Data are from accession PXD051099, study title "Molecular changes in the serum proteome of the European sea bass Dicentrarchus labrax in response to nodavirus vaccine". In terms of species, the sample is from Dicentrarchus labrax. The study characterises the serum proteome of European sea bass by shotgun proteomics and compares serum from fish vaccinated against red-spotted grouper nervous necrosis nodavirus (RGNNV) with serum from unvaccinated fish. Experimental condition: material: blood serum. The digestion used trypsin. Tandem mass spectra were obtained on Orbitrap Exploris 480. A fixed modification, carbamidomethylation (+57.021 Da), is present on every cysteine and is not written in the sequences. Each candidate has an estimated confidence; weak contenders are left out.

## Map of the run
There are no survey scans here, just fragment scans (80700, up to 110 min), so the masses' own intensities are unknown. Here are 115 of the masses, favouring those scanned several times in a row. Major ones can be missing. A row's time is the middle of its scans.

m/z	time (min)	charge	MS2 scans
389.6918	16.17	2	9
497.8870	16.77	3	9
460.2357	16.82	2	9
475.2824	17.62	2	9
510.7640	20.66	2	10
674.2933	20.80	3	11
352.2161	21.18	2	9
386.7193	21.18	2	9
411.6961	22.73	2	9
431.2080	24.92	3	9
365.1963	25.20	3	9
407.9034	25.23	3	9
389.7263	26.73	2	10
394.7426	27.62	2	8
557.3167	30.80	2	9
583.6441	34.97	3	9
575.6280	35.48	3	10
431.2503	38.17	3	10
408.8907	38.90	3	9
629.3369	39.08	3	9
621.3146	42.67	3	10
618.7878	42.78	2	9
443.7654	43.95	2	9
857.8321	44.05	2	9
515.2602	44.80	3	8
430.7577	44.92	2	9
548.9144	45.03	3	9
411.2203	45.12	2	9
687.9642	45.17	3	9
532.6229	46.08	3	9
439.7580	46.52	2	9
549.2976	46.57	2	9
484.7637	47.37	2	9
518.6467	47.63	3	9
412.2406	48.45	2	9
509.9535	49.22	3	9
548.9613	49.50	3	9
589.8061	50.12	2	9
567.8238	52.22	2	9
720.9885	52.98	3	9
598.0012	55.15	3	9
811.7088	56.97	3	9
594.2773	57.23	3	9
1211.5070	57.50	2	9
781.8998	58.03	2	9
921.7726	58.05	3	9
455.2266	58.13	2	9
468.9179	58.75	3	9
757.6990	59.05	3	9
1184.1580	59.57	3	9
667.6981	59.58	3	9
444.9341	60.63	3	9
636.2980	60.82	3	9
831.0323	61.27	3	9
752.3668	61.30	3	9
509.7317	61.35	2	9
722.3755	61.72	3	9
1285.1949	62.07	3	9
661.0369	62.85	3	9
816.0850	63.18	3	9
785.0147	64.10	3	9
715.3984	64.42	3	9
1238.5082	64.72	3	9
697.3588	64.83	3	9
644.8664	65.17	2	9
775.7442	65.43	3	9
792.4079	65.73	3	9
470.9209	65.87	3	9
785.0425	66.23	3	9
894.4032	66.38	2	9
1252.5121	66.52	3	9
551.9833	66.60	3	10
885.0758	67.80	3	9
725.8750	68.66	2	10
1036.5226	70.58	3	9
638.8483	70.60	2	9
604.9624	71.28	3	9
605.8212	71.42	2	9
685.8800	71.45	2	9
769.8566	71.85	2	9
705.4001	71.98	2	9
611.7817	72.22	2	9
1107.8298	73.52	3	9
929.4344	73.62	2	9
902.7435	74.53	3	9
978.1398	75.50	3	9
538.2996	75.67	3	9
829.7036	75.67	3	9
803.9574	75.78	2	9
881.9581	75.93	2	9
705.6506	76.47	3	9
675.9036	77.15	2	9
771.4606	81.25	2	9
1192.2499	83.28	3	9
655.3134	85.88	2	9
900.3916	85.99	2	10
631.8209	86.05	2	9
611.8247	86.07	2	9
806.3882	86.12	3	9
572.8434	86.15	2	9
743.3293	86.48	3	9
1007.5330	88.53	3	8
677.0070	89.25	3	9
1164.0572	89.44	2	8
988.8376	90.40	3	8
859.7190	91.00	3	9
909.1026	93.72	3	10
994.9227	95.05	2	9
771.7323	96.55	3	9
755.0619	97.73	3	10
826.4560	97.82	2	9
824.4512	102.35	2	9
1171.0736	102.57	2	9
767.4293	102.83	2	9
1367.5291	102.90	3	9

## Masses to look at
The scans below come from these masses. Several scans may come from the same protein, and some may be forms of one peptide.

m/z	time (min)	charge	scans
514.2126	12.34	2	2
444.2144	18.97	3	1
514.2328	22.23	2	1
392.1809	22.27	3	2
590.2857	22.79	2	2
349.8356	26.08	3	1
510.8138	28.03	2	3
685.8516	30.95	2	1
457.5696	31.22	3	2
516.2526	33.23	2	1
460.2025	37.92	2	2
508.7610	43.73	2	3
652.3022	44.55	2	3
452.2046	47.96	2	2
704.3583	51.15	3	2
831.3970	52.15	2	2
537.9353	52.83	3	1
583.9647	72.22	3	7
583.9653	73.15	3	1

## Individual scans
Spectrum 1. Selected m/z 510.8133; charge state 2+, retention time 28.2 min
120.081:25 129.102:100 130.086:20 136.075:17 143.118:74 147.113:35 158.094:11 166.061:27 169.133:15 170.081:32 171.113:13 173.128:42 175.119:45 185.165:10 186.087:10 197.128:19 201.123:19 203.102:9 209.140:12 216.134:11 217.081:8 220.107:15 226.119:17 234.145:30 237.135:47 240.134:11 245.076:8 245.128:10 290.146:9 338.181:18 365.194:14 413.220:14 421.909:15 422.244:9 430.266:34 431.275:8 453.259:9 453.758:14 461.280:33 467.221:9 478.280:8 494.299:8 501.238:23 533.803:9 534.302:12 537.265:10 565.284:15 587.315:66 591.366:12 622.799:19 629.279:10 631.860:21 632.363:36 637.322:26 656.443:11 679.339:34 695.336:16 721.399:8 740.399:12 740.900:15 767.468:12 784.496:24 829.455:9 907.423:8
Peptide matches:
1. VHQLLPVSK, 0.99
Protein: Complement component 6, duplicate 2 (LOC127370008, A0A8P4KJ15)
Annotation: {"129.10": "y1-H2O", "237.14": "b2", "147.11": "y1", "430.27": "y4", "461.28": "y8++", "234.15": "y2", "784.50": "y7", "130.09": "y1-NH3", "365.19": "b3", "767.47": "y7-NH3", "591.37": "b5", "209.14": "a2", "216.13": "y2-H2O", "478.28": "b4"}

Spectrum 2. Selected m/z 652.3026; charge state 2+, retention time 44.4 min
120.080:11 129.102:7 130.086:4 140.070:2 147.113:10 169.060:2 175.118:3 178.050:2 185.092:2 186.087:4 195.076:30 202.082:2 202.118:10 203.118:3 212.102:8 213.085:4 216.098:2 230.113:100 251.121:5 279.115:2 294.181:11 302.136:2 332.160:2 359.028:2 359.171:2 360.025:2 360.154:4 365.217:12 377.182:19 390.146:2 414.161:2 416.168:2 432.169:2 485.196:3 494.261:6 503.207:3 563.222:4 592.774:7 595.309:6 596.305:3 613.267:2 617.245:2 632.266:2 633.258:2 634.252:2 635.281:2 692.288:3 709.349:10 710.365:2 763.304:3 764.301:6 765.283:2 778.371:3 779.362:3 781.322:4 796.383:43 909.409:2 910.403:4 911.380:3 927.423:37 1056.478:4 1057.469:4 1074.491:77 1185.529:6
Peptide matches:
1. TQFMSNTEAFK, 0.99
Protein: Complement component 6, duplicate 2 (LOC127370008, A0A8P4KJ15)
Annotation: {"230.11": "b2", "1074.49": "y9", "796.38": "y7", "927.42": "y8", "377.18": "b3", "365.22": "y3", "120.08": "imm(F)", "294.18": "y2", "709.35": "y6", "147.11": "y1", "202.12": "a2", "212.10": "b2-H2O", "129.10": "y1-H2O", "592.77": "y10-H2O++", "595.31": "y5", "494.26": "y4", "1185.53": "y10-NH3", "251.12": "internal-FM-CO", "1056.48": "y9-H2O", "910.40": "y8-NH3", "213.09": "b2-NH3", "1057.47": "y9-NH3", "360.15": "b3-NH3", "130.09": "y1-NH3", "778.37": "y7-H2O", "779.36": "y7-NH3", "279.12": "internal-FM", "359.17": "b3-H2O", "909.41": "y8-H2O", "302.14": "internal-TEA", "432.17": "internal-SNTE", "202.08": "internal-SN", "216.10": "internal-NT"}

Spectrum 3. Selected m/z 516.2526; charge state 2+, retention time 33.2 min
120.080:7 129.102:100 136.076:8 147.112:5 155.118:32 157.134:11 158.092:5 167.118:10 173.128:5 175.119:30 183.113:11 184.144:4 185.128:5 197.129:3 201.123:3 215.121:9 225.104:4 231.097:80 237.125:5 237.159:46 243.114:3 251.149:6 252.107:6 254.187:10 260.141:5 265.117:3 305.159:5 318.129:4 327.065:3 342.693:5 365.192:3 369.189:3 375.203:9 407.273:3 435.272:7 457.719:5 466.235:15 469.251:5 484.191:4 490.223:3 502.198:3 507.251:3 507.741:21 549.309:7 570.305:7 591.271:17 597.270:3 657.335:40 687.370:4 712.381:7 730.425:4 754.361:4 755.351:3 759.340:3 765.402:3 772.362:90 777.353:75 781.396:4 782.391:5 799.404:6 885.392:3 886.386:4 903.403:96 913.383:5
Peptide matches:
1. KMDSTFFR, 0.99
Protein: Complement component 6, duplicate 2 (LOC127370008, A0A8P4KJ15)
Annotation: {"903.40": "y7", "772.36": "y6", "657.34": "y5", "175.12": "y1", "507.74": "parent-NH3++", "570.31": "y4", "120.08": "imm(F)", "260.14": "b2", "158.09": "y1-NH3", "469.25": "y3", "305.16": "y2-NH3", "507.25": "parent-H2O++", "885.39": "y7-H2O", "243.11": "b2-NH3"}

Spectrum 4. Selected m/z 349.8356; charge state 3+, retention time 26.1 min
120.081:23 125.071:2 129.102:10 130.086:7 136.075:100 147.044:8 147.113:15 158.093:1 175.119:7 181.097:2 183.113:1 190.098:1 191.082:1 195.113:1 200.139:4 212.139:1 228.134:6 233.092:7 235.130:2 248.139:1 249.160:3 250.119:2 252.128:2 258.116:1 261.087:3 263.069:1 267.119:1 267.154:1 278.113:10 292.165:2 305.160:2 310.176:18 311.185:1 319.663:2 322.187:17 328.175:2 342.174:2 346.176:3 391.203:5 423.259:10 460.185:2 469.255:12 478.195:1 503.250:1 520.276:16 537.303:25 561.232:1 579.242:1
Peptide matches:
1. KM(ox)DSTFFR, 0.99
Protein: Complement component 6, duplicate 2 (LOC127370008, A0A8P4KJ15)
Annotation: {"120.08": "imm(F)", "322.19": "y2", "469.26": "y3", "175.12": "y1", "305.16": "y2-NH3", "460.19": "b4-H2O", "235.13": "y3++", "248.14": "a2", "212.14": "b2-CH4SO", "158.09": "y1-NH3", "478.20": "b4", "561.23": "b5-H2O", "579.24": "b5"}

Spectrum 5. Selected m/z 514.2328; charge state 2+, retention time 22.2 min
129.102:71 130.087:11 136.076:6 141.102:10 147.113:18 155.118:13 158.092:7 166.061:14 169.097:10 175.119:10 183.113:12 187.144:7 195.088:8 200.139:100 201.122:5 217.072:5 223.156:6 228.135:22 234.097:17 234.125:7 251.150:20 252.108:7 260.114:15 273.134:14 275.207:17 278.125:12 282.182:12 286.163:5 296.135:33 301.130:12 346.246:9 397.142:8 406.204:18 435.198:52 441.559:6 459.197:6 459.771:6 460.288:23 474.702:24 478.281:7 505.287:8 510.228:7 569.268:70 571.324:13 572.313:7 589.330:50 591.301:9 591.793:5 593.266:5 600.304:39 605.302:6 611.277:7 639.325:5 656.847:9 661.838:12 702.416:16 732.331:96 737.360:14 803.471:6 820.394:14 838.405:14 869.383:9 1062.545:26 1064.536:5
Peptide matches:
1. GTHYYSSGR, 0.99
Protein: Complement component 6, duplicate 2 (LOC127370008, A0A8P4KJ15)
Annotation: {"732.33": "y6", "569.27": "y5", "435.20": "y7++", "296.14": "b3", "406.20": "y4", "278.13": "b3-H2O", "175.12": "y1", "869.38": "y7", "158.09": "y1-NH3", "136.08": "imm(Y)", "459.20": "b4"}

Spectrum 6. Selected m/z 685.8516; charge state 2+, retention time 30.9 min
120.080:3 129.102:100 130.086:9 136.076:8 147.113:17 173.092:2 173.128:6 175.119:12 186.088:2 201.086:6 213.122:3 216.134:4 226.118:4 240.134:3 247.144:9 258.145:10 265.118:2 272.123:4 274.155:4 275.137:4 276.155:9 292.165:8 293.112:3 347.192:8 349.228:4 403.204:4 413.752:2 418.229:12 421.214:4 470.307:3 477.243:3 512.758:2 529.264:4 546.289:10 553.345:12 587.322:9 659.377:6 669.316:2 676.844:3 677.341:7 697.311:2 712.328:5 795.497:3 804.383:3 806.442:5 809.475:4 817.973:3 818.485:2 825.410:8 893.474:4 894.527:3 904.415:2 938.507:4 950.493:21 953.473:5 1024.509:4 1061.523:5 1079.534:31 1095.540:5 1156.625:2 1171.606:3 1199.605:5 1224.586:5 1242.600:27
Peptide matches:
1. KYEGSFIQAAEK, 0.99
Protein: Complement component 6, duplicate 2 (LOC127370008, A0A8P4KJ15)
Annotation: {"129.10": "y1-H2O", "1079.53": "y10", "1242.60": "y11", "950.49": "y9", "147.11": "y1", "418.23": "y4", "546.29": "y5", "258.15": "y2-H2O", "276.16": "y2", "130.09": "y1-NH3", "347.19": "y3", "292.17": "b2", "825.41": "b7", "136.08": "imm(Y)", "677.34": "parent-NH3++", "201.09": "internal-AE", "659.38": "y6", "953.47": "b8", "806.44": "y7", "1224.59": "b11", "1061.52": "y10-H2O", "1095.54": "b10", "712.33": "b6", "893.47": "y8", "529.26": "y5-NH3", "274.16": "b2-H2O", "275.14": "b2-NH3", "1024.51": "b9", "272.12": "internal-AAE", "120.08": "imm(F)", "293.11": "internal-YE", "676.84": "parent-H2O++", "477.24": "b8++", "265.12": "internal-YE-CO", "173.09": "internal-AE-CO", "512.76": "b9++"}

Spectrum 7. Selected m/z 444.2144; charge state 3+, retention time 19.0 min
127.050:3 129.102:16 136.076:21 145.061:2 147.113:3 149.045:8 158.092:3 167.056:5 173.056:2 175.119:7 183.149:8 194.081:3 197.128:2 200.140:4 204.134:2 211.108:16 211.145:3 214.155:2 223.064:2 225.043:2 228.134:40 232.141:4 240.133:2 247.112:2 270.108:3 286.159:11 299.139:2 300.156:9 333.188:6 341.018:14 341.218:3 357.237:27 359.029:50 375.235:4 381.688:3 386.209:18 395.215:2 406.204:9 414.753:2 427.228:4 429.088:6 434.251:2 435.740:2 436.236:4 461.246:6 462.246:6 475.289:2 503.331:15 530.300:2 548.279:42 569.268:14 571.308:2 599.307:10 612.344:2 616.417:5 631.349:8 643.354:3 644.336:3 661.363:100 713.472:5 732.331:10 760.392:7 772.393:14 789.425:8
Against scan 5, this peptide measures about 303.17 Da heavier. Shared peaks include that scan's y1, y4, y5 and y6. Moved by the same mass: scan 5's b3 to 599.31 (b5 here).
Peptide matches:
1. RFGTHYYSSGR, 0.99
Protein: Complement component 6, duplicate 2 (LOC127370008, A0A8P4KJ15)
Annotation: {"136.08": "imm(Y)", "569.27": "y5", "599.31": "b5", "732.33": "y6", "406.20": "y4", "300.16": "b5++", "175.12": "y1", "462.25": "b4", "232.14": "y2", "158.09": "y1-NH3", "381.69": "b6++", "571.31": "a5", "434.25": "a4"}
Likely interfering peptide: VQLSQTGR, 2+, precursor 444.75. Ions: b2 228.13, y3 333.19, b3 341.22, y4 461.25, y5 548.28, y6 661.36, y7 789.43

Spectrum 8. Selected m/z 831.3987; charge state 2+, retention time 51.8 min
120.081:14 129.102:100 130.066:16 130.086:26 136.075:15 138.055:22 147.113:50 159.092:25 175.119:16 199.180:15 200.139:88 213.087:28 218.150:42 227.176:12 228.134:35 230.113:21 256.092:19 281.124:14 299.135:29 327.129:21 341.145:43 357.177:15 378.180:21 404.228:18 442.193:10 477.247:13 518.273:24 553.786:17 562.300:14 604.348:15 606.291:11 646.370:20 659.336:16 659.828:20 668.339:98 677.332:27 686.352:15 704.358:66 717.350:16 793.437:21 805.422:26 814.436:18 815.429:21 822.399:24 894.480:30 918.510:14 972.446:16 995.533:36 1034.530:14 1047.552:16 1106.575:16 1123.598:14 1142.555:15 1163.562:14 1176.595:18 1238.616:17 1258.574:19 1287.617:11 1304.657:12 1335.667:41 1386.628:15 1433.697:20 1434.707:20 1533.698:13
Peptide matches:
1. (pyro)-QGSAPDQTTFKNWAK, 0.99
Protein: Complement component 6, duplicate 2 (LOC127370008, A0A8P4KJ15)
Annotation: {"129.10": "y1-H2O", "668.34": "y11++", "200.14": "y2-H2O", "147.11": "y1", "341.15": "internal-PDQ", "218.15": "y2", "1335.67": "y11", "995.53": "y8", "894.48": "y7", "299.14": "a4", "213.09": "internal-PD", "130.09": "y1-NH3", "159.09": "imm(W)", "822.40": "parent-H2O++", "518.27": "y4", "230.11": "internal-QT", "327.13": "b4", "793.44": "y6", "646.37": "y5", "659.83": "y11-NH3++", "256.09": "b3", "1258.57": "b12", "404.23": "y3", "553.79": "y9-NH3++", "1238.62": "y10", "659.34": "y11-H2O++", "1106.58": "y9-NH3", "1123.60": "y9", "120.08": "imm(F)", "562.30": "y9++", "442.19": "internal-PDQT"}
Likely interfering peptide: KFEDGLSTDVYTMR, 2+, precursor 831.40. Ions: y1 175.12, y8 972.45, y10 1142.56, y12 1386.63, y13 1533.70

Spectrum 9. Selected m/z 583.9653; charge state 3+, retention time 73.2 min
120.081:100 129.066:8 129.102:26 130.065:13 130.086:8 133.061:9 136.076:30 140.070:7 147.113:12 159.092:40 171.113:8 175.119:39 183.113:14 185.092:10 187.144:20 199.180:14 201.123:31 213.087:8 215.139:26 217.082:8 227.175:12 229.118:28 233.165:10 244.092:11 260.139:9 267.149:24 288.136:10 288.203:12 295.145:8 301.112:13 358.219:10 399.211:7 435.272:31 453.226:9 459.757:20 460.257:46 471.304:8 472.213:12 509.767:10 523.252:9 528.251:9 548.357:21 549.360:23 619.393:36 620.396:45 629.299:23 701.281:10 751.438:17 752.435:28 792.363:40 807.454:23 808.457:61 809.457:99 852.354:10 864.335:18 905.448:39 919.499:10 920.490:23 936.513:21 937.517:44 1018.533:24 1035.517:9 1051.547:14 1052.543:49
Peptide matches:
1. ETTWTIILYTEHSR, 0.99
Protein: Complement component 6, duplicate 2 (LOC127370008, A0A8P4KJ15)
Annotation: {"792.36": "y6", "159.09": "imm(W)", "175.12": "y1", "905.45": "y7", "136.08": "imm(Y)", "1018.53": "y8", "629.30": "y5", "509.77": "y8++", "528.25": "y4", "453.23": "y7++", "213.09": "b2-H2O", "399.21": "y3"}

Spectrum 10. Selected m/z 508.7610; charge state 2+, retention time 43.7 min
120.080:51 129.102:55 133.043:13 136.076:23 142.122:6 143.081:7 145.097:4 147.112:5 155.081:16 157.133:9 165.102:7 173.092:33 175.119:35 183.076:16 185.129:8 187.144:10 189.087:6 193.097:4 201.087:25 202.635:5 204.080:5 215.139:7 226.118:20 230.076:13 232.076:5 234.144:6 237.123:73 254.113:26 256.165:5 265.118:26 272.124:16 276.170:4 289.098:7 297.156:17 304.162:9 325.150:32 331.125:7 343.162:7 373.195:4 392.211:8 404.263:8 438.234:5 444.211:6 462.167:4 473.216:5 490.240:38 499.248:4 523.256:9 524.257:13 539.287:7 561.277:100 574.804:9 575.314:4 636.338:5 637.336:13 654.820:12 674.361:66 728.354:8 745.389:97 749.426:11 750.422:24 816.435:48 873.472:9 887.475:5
Peptide matches:
1. EAAALAWER, 0.99
Protein: Complement component 6, duplicate 2 (LOC127370008, A0A8P4KJ15)
Annotation: {"561.28": "y4", "674.36": "y5", "816.44": "y7", "490.24": "y3", "175.12": "y1", "173.09": "a2", "325.15": "b4-H2O", "254.11": "b3-H2O", "201.09": "b2", "183.08": "b2-H2O", "272.12": "b3", "157.13": "internal-AL-CO", "304.16": "y2", "185.13": "internal-AL", "143.08": "internal-AA", "343.16": "b4", "473.22": "y3-NH3", "438.23": "b5-H2O", "887.48": "y8", "256.17": "internal-AAL"}
Likely interfering peptide: TYLIMGTSK, 2+, precursor 507.27. Ions: y1 147.11, y2 234.14, b2 265.12, y4 392.21, y5 523.26, y6 636.34, y7 749.43

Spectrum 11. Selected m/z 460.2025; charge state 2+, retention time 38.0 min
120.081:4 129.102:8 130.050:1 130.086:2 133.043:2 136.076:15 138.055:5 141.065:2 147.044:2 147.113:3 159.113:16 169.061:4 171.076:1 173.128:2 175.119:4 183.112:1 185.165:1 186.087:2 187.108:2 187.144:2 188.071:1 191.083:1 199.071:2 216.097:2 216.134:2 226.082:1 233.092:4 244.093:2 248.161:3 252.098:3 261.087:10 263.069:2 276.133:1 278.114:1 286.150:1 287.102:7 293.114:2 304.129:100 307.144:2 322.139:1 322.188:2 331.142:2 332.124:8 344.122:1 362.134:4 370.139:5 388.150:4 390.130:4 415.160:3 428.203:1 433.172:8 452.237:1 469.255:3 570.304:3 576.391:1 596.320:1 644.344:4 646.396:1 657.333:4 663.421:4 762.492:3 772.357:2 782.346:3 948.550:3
Against scan 4, this peptide measures about 128.09 Da lighter. The peaks in common include scan 4's y1, y2 and y3.
Peptide matches:
1. M(ox)DSTFFR, 0.90
Protein: Complement component 6, duplicate 2 (LOC127370008, A0A8P4KJ15)
Annotation: {"175.12": "y1", "657.33": "y5", "120.08": "imm(F)", "570.30": "y4", "469.26": "y3", "772.36": "y6", "322.19": "y2", "199.07": "b2-CH4SO", "263.07": "b2", "428.20": "parent-CH4SO++"}

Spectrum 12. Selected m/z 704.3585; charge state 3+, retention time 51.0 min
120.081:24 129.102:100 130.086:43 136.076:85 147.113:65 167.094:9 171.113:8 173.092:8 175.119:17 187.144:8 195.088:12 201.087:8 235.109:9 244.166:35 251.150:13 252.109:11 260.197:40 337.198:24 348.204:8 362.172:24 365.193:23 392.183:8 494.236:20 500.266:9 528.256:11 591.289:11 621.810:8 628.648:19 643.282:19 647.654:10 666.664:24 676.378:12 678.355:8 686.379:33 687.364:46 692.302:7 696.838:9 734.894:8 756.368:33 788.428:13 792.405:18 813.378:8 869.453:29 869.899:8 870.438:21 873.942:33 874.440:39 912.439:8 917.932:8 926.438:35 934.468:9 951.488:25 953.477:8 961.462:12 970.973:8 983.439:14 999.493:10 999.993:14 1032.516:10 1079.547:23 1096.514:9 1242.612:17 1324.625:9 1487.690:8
Peptide matches:
1. LGGHYDLLYQYNREEIK, 0.99
Protein: Complement component 6, duplicate 2 (LOC127370008, A0A8P4KJ15)
Annotation: {"129.10": "y1-H2O", "136.08": "imm(Y)", "147.11": "y1", "130.09": "y1-NH3", "260.20": "y2", "874.44": "y13++ 13C", "926.44": "b15++", "756.37": "b7", "873.94": "y13++", "869.45": "b8", "951.49": "y7", "337.20": "a4", "666.66": "y16+++", "1079.55": "y8", "365.19": "b4", "628.65": "y14+++", "643.28": "b6", "792.41": "y12++", "1242.61": "y9", "999.99": "y16++ 13C", "788.43": "y6", "195.09": "internal-GH", "252.11": "internal-GGH", "528.26": "b5", "999.49": "y16++", "647.65": "y15+++", "1032.52": "b9", "934.47": "y7-NH3", "500.27": "a5", "167.09": "internal-GH-CO", "970.97": "y15++", "621.81": "y9++", "917.93": "b15-NH3++", "734.89": "y11++", "171.11": "b2", "678.36": "y10++", "392.18": "internal-YDL"}

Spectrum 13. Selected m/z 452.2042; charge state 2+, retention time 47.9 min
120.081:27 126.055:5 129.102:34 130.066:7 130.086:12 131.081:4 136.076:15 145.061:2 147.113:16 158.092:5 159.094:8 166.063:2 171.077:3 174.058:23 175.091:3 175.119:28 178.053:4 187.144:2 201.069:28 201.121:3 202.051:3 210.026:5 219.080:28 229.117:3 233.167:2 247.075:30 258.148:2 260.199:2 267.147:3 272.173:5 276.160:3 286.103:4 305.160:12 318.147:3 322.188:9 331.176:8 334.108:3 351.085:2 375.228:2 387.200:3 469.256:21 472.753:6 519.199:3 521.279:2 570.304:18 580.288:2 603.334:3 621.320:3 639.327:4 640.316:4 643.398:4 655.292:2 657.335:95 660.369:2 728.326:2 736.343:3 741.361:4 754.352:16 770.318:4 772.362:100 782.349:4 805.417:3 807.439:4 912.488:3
Relative to scan 11, the neutral mass is about 16.00 Da lighter. The peaks in common include that scan's y1, y2, y3, y4, y5 and y6. Shifted by that mass: that scan's b2 to 247.08.
Peptide matches:
1. MDSTFFR, 0.99
Protein: Complement component 6, duplicate 2 (LOC127370008, A0A8P4KJ15)
Annotation: {"772.36": "y6", "657.34": "y5", "247.08": "b2", "219.08": "a2", "175.12": "y1", "120.08": "imm(F)", "469.26": "y3", "570.30": "y4", "754.35": "y6-H2O", "305.16": "y2-NH3", "322.19": "y2", "158.09": "y1-NH3", "639.33": "y5-H2O", "334.11": "b3"}

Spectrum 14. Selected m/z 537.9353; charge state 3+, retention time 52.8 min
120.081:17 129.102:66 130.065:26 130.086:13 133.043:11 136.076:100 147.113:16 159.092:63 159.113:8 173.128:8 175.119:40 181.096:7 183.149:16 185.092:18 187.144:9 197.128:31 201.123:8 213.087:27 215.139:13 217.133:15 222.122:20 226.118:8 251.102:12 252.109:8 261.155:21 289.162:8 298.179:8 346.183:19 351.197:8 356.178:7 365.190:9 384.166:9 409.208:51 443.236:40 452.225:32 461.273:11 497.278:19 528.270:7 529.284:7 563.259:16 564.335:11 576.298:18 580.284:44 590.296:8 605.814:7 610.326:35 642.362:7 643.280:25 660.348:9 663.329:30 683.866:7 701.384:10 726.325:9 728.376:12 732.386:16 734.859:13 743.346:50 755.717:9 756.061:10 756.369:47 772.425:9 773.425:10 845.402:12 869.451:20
Compared with scan 12, the neutral mass is about 499.27 Da lighter. Recurring here: that scan's b4, b6, b7 and b8. Shifted by that mass: scan 12's y6 to 289.16 (y2 here), y7 to 452.23 (y3 here), y8 to 580.28 (y4 here), y9 to 743.35 (y5 here).
Peptide matches:
1. LGGHYDLLYQYNR, 0.99
Protein: Complement component 6, duplicate 2 (LOC127370008, A0A8P4KJ15)
Annotation: {"136.08": "imm(Y)", "743.35": "y5", "756.37": "b7", "580.28": "y4", "175.12": "y1", "452.23": "y3", "643.28": "b6", "869.45": "b8", "563.26": "y4-NH3", "728.38": "a7", "365.19": "b4", "726.33": "y5-NH3", "289.16": "y2", "252.11": "internal-GGH"}

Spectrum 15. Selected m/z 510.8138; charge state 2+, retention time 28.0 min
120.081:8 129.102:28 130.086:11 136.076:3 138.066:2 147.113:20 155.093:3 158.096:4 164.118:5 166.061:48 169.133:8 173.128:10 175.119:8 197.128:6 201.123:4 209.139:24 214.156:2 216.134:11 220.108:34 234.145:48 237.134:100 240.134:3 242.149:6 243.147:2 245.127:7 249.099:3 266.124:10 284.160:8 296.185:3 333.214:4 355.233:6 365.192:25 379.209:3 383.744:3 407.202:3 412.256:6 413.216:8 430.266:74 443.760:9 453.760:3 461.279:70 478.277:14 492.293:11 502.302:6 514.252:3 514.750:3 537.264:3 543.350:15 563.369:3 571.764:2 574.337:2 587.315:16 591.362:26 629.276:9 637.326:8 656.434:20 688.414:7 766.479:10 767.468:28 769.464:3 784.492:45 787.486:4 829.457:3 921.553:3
Same precursor as scan 1 and at about the same time. Shared peaks include scan 1's b3, b4, b5, y1, y2, y4, y7 and y8++.
Peptide matches:
1. VHQLLPVSK, 0.99
Protein: Complement component 6, duplicate 2 (LOC127370008, A0A8P4KJ15)
Annotation: {"237.13": "b2", "430.27": "y4", "461.28": "y8++", "234.15": "y2", "784.49": "y7", "129.10": "y1-H2O", "767.47": "y7-NH3", "591.36": "b5", "365.19": "b3", "209.14": "a2", "147.11": "y1", "656.43": "y6", "543.35": "y5", "478.28": "b4", "130.09": "y1-NH3", "216.13": "y2-H2O", "492.29": "internal-HQLL", "266.12": "internal-HQ", "766.48": "y7-H2O", "284.16": "internal-PVS", "169.13": "internal-PV-CO", "688.41": "b6", "355.23": "internal-QLL", "242.15": "internal-QL", "412.26": "y4-H2O", "197.13": "internal-PV", "502.30": "parent-NH3++", "787.49": "b7", "333.21": "y3", "921.55": "y8", "563.37": "a5", "379.21": "internal-HQL", "296.19": "b5++", "383.74": "y7-H2O++", "214.16": "internal-QL-CO", "574.34": "b5-NH3"}

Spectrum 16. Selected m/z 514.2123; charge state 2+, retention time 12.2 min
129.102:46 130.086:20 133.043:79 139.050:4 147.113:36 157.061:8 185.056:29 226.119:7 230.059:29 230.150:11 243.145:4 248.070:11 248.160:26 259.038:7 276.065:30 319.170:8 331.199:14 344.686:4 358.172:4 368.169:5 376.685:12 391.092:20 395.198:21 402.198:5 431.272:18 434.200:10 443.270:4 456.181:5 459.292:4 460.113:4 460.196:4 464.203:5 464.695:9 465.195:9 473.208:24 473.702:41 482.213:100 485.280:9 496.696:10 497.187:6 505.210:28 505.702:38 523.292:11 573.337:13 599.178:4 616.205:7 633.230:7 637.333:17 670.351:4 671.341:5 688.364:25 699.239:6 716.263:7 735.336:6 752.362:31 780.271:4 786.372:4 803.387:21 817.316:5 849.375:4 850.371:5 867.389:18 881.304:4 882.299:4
Peptide matches:
1. CDDNKM(ox)TK, 0.99
Protein: Complement component 6, duplicate 2 (LOC127370008, A0A8P4KJ15)
Annotation: {"482.21": "parent-CH4SO++", "133.04": "a1", "129.10": "y1-H2O", "505.70": "parent-NH3++", "147.11": "y1", "752.36": "y6", "276.07": "b2", "505.21": "parent-H2O++", "248.16": "y2", "688.36": "y6-CH4SO", "395.20": "y3", "803.39": "y7-CH4SO", "130.09": "y1-NH3", "391.09": "b3", "867.39": "y7", "637.33": "y5", "331.20": "y3-CH4SO", "573.34": "y5-CH4SO", "376.69": "y6++", "248.07": "a2", "230.15": "y2-H2O", "523.29": "y4", "434.20": "y7++", "319.17": "y5++", "716.26": "b6-CH4SO", "616.21": "b5-NH3", "633.23": "b5", "735.34": "y6-NH3", "850.37": "y7-NH3", "402.20": "y7-CH4SO++", "817.32": "b7-CH4SO", "368.17": "y6-NH3++", "459.29": "y4-CH4SO", "344.69": "y6-CH4SO++", "881.30": "b7", "243.15": "internal-NK", "780.27": "b6", "849.38": "y7-H2O", "358.17": "internal-DNK"}

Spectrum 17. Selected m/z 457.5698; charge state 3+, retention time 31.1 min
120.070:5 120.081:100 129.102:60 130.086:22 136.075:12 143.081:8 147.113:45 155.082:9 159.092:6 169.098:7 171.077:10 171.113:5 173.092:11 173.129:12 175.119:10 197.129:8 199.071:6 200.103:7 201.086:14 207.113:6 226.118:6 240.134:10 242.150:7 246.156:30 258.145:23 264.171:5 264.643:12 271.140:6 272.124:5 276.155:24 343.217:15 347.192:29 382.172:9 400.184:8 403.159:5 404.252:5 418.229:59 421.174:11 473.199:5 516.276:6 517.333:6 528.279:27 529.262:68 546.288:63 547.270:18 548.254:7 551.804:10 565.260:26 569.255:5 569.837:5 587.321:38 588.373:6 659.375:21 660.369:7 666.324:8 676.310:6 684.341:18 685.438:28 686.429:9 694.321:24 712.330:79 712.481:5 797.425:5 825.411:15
The same neutral mass as scan 6, in a different charge state and at about the same time. Shared peaks include scan 6's b6, b7, y1, y2, y3, y4, y5 and y6.
Peptide matches:
1. KYEGSFIQAAEK, 0.99
Protein: Complement component 6, duplicate 2 (LOC127370008, A0A8P4KJ15)
Annotation: {"120.08": "imm(F)", "712.33": "b6", "529.26": "y5-NH3", "546.29": "y5", "129.10": "y1-H2O", "418.23": "y4", "147.11": "y1", "347.19": "y3", "528.28": "y5-H2O", "565.26": "b5", "276.16": "y2", "694.32": "b6-H2O", "258.15": "y2-H2O", "130.09": "y1-NH3", "659.38": "y6", "825.41": "b7", "201.09": "internal-AE", "264.64": "y5-H2O++", "136.08": "imm(Y)", "173.09": "internal-AE-CO", "421.17": "internal-EGSF", "143.08": "internal-AA", "400.18": "internal-QAAE", "200.10": "internal-QA", "242.15": "internal-IQ", "271.14": "internal-QAA", "272.12": "internal-AAE", "264.17": "a2"}

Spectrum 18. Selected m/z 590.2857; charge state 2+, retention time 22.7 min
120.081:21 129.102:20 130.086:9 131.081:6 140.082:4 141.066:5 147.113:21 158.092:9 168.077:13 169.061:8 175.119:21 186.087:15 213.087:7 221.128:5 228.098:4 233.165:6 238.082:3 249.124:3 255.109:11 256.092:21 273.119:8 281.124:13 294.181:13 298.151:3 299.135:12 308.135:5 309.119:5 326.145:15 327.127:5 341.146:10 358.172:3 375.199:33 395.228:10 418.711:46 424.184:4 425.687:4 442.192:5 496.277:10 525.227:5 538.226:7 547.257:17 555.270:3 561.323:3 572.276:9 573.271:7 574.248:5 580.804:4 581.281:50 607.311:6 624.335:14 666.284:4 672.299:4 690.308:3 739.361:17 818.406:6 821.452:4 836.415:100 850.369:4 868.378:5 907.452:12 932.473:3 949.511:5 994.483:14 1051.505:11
Peptide matches:
1. QGSAPDQTTFK, 0.99
Protein: Complement component 6, duplicate 2 (LOC127370008, A0A8P4KJ15)
Annotation: {"836.42": "y7", "581.28": "parent-H2O++", "418.71": "y7++", "120.08": "imm(F)", "147.11": "y1", "256.09": "b3-NH3", "129.10": "y1-H2O", "739.36": "y6", "186.09": "b2", "326.15": "b4-H2O", "994.48": "y9", "624.34": "y5", "294.18": "y2", "168.08": "b2-H2O", "907.45": "y8", "1051.51": "y10", "255.11": "b3-H2O", "395.23": "y3", "341.15": "internal-PDQ", "496.28": "y4", "130.09": "y1-NH3", "158.09": "a2", "273.12": "b3", "169.06": "b2-NH3", "538.23": "b6-H2O", "213.09": "internal-PD", "607.31": "y5-NH3", "818.41": "y7-H2O", "868.38": "b9-H2O", "221.13": "internal-TF-CO", "327.13": "b4-NH3", "442.19": "internal-PDQT", "666.28": "b7-H2O", "424.18": "b5-NH3", "249.12": "internal-TF", "690.31": "internal-PDQTTF"}

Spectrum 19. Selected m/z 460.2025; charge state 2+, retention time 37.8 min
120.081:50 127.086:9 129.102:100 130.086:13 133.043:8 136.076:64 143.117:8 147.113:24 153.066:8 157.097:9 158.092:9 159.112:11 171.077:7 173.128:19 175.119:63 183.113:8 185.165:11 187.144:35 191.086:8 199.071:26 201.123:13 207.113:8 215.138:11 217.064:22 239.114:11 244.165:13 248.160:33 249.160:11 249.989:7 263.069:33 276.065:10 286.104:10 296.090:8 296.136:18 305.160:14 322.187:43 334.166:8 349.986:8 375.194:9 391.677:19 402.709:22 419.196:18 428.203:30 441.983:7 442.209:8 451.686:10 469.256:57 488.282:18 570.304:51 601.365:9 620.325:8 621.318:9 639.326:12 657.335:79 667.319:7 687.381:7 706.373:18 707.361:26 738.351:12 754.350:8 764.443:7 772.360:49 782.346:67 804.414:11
Same precursor as scan 11 and at about the same time. The peaks in common include scan 11's b2, y1, y2, y3, y4, y5 and y6.
Peptide matches:
1. M(ox)DSTFFR, 0.99
Protein: Complement component 6, duplicate 2 (LOC127370008, A0A8P4KJ15)
Annotation: {"657.34": "y5", "175.12": "y1", "469.26": "y3", "570.30": "y4", "120.08": "imm(F)", "772.36": "y6", "322.19": "y2", "263.07": "b2", "428.20": "parent-CH4SO++", "199.07": "b2-CH4SO", "305.16": "y2-NH3", "639.33": "y5-H2O", "451.69": "parent-NH3++", "286.10": "b3-CH4SO", "158.09": "y1-NH3", "754.35": "y6-H2O"}

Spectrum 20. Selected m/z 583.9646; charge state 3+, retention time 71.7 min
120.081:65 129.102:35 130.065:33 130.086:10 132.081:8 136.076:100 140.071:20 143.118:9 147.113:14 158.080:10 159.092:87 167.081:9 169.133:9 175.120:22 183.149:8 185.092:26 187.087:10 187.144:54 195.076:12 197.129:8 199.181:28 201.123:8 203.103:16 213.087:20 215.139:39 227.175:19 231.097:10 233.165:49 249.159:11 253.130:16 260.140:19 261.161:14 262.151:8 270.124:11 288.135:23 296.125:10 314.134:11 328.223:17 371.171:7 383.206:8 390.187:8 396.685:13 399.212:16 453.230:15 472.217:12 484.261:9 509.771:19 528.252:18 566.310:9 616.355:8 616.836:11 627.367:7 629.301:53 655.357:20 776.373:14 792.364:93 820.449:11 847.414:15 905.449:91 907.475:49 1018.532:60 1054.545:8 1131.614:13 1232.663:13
Same precursor as scan 9. The peaks in common include scan 9's y3, y4, y5, y6, y7, y7++, y8 and y8++.
Peptide matches:
1. ETTWTIILYTEHSR, 0.99
Protein: Complement component 6, duplicate 2 (LOC127370008, A0A8P4KJ15)
Annotation: {"136.08": "imm(Y)", "792.36": "y6", "905.45": "y7", "159.09": "imm(W)", "1018.53": "y8", "187.14": "internal-TI-CO", "629.30": "y5", "215.14": "internal-TI", "199.18": "internal-II-CO", "288.14": "internal-TW", "175.12": "y1", "213.09": "b2-H2O", "227.18": "internal-II", "260.14": "internal-TW-CO", "509.77": "y8++", "528.25": "y4", "328.22": "internal-TII", "399.21": "y3", "203.10": "a2", "453.23": "y7++", "396.69": "y6++", "1131.61": "y9", "1232.66": "y10", "314.13": "b3-H2O", "270.12": "internal-TW-H2O", "616.84": "y10++", "231.10": "b2", "566.31": "y9++", "197.13": "internal-TI-H2O", "262.15": "y2"}

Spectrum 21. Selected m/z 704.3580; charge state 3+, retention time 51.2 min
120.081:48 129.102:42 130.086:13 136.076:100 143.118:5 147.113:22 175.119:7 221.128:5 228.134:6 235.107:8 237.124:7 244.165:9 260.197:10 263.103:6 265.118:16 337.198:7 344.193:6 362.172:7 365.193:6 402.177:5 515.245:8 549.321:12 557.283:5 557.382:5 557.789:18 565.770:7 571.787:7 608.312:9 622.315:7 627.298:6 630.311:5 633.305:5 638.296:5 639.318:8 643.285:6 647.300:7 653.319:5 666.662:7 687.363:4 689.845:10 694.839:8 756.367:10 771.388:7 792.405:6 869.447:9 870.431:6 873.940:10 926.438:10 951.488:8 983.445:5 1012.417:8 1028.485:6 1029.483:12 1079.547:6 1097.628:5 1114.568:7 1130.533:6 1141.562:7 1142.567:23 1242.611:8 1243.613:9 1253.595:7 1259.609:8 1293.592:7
Same precursor as scan 12 and at about the same time. Shared peaks include that scan's y1, y2, y7, y8, y9, y12++, y13++ and y16+++.
Peptide matches:
1. LGGHYDLLYQYNREEIK, 0.99
Protein: Complement component 6, duplicate 2 (LOC127370008, A0A8P4KJ15)
Annotation: {"136.08": "imm(Y)", "129.10": "y1-H2O", "1142.57": "b10-H2O", "147.11": "y1", "130.09": "y1-NH3", "260.20": "y2", "756.37": "b7", "926.44": "b15++", "873.94": "y13++", "1243.61": "y9 13C", "869.45": "b8", "951.49": "y7", "1242.61": "y9", "571.79": "b10-H2O++", "666.66": "y16+++", "337.20": "a4", "365.19": "b4", "228.13": "b3", "792.41": "y12++", "1079.55": "y8", "643.29": "b6", "143.12": "a2", "653.32": "b11-H2O++"}

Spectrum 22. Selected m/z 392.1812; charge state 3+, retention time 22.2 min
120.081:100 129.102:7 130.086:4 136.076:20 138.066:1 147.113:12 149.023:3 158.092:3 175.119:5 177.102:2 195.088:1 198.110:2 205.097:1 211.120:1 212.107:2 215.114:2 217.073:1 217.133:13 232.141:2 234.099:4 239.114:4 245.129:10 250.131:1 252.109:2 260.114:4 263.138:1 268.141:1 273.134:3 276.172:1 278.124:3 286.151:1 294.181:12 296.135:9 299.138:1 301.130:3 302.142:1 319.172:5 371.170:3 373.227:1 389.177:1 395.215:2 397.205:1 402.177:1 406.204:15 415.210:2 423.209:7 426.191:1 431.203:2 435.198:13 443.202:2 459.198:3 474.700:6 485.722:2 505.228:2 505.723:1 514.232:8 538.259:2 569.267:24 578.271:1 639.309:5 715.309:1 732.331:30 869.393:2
Relative to scan 5, this peptide measures about 147.07 Da heavier. The peaks in common include that scan's y1, y4, y5, y6, y7 and y7++. Moved by the same mass: scan 5's b3 to 443.20 (b4 here).
Peptide matches:
1. FGTHYYSSGR, 0.99
Protein: Complement component 6, duplicate 2 (LOC127370008, A0A8P4KJ15)
Annotation: {"120.08": "imm(F)", "732.33": "y6", "569.27": "y5", "136.08": "imm(Y)", "406.20": "y4", "435.20": "y7++", "296.14": "internal-GTH", "514.23": "y9++", "319.17": "y3", "175.12": "y1", "239.11": "internal-TH", "273.13": "internal-HY-CO", "278.12": "internal-GTH-H2O", "158.09": "y1-NH3", "301.13": "internal-HY", "459.20": "internal-GTHY", "869.39": "y7", "505.23": "y9-H2O++", "232.14": "y2", "443.20": "b4", "415.21": "a4", "177.10": "a2", "215.11": "y2-NH3", "485.72": "y8++", "205.10": "b2", "389.18": "y4-NH3", "715.31": "y6-NH3", "426.19": "y7-H2O++", "505.72": "y9-NH3++", "211.12": "internal-TH-CO", "402.18": "internal-THY"}

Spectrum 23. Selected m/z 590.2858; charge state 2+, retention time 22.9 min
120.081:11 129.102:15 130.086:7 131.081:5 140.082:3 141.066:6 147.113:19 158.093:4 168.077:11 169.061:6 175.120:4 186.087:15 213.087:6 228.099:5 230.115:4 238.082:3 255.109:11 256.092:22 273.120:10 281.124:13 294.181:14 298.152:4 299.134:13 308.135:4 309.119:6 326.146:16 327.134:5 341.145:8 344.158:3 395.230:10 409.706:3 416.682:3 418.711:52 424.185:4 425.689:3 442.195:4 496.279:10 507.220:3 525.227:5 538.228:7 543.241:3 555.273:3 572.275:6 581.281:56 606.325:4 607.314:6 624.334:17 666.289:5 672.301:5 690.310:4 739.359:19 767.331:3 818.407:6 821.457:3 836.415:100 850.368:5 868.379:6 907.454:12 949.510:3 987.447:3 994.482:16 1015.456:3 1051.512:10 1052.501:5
Same precursor as scan 18 and at about the same time. Recurring here: that scan's y4, y5, y6, y7, y7++, y8, y9 and y10.
Peptide matches:
1. QGSAPDQTTFK, 0.99
Protein: Complement component 6, duplicate 2 (LOC127370008, A0A8P4KJ15)
Annotation: {"836.42": "y7", "581.28": "parent-H2O++", "418.71": "y7++", "256.09": "b3-NH3", "147.11": "y1", "739.36": "y6", "624.33": "y5", "994.48": "y9", "326.15": "b4-H2O", "186.09": "b2", "129.10": "y1-H2O", "294.18": "y2", "907.45": "y8", "120.08": "imm(F)", "168.08": "b2-H2O", "255.11": "b3-H2O", "496.28": "y4", "1051.51": "y10", "395.23": "y3", "273.12": "b3", "341.15": "internal-PDQ", "130.09": "y1-NH3", "538.23": "b6-H2O", "868.38": "b9-H2O", "213.09": "internal-PD", "169.06": "b2-NH3", "818.41": "y7-H2O", "607.31": "y5-NH3", "666.29": "b7-H2O", "327.13": "b4-NH3", "158.09": "a2", "442.20": "internal-PDQT", "606.33": "y5-H2O", "230.12": "internal-QT", "690.31": "internal-PDQTTF", "424.19": "b5-NH3", "543.24": "internal-PDQTT", "344.16": "b4", "1015.46": "b10-H2O", "409.71": "y7-H2O++", "767.33": "b8-H2O"}

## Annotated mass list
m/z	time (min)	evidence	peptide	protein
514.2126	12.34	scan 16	CDDNKM(ox)TK	Complement component 6, duplicate 2 (A0A8P4KJ15)
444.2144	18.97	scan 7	RFGTHYYSSGR	Complement component 6, duplicate 2 (A0A8P4KJ15)
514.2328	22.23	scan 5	GTHYYSSGR	Complement component 6, duplicate 2 (A0A8P4KJ15)
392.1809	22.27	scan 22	FGTHYYSSGR	Complement component 6, duplicate 2 (A0A8P4KJ15)
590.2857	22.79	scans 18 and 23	QGSAPDQTTFK	Complement component 6, duplicate 2 (A0A8P4KJ15)
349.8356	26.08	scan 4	KM(ox)DSTFFR	Complement component 6, duplicate 2 (A0A8P4KJ15)
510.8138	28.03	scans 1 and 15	VHQLLPVSK	Complement component 6, duplicate 2 (A0A8P4KJ15)
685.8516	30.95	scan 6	KYEGSFIQAAEK	Complement component 6, duplicate 2 (A0A8P4KJ15)
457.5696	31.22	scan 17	KYEGSFIQAAEK	Complement component 6, duplicate 2 (A0A8P4KJ15)
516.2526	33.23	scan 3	KMDSTFFR	Complement component 6, duplicate 2 (A0A8P4KJ15)
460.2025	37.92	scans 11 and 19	M(ox)DSTFFR	Complement component 6, duplicate 2 (A0A8P4KJ15)
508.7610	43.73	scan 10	EAAALAWER	Complement component 6, duplicate 2 (A0A8P4KJ15)
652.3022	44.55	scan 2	TQFMSNTEAFK	Complement component 6, duplicate 2 (A0A8P4KJ15)
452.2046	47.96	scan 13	MDSTFFR	Complement component 6, duplicate 2 (A0A8P4KJ15)
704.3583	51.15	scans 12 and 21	LGGHYDLLYQYNREEIK	Complement component 6, duplicate 2 (A0A8P4KJ15)
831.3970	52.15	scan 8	(pyro)-QGSAPDQTTFKNWAK	Complement component 6, duplicate 2 (A0A8P4KJ15)
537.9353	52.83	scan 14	LGGHYDLLYQYNR	Complement component 6, duplicate 2 (A0A8P4KJ15)
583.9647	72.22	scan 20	ETTWTIILYTEHSR	Complement component 6, duplicate 2 (A0A8P4KJ15)
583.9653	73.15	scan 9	ETTWTIILYTEHSR	Complement component 6, duplicate 2 (A0A8P4KJ15)

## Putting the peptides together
- Scans 1, 2, 3, 4, 5, 6, 7, 8, 9, 10, 11, 12, 13, 14, 15, 16, 17, 18, 19, 20, 21, 22 and 23: 15 peptides of Complement component 6, duplicate 2 (LOC127370008, A0A8P4KJ15). These scans cover residues 298-308, 312-328, 365-392, 408-421, 425-444 and 456-479 of its 941 residues.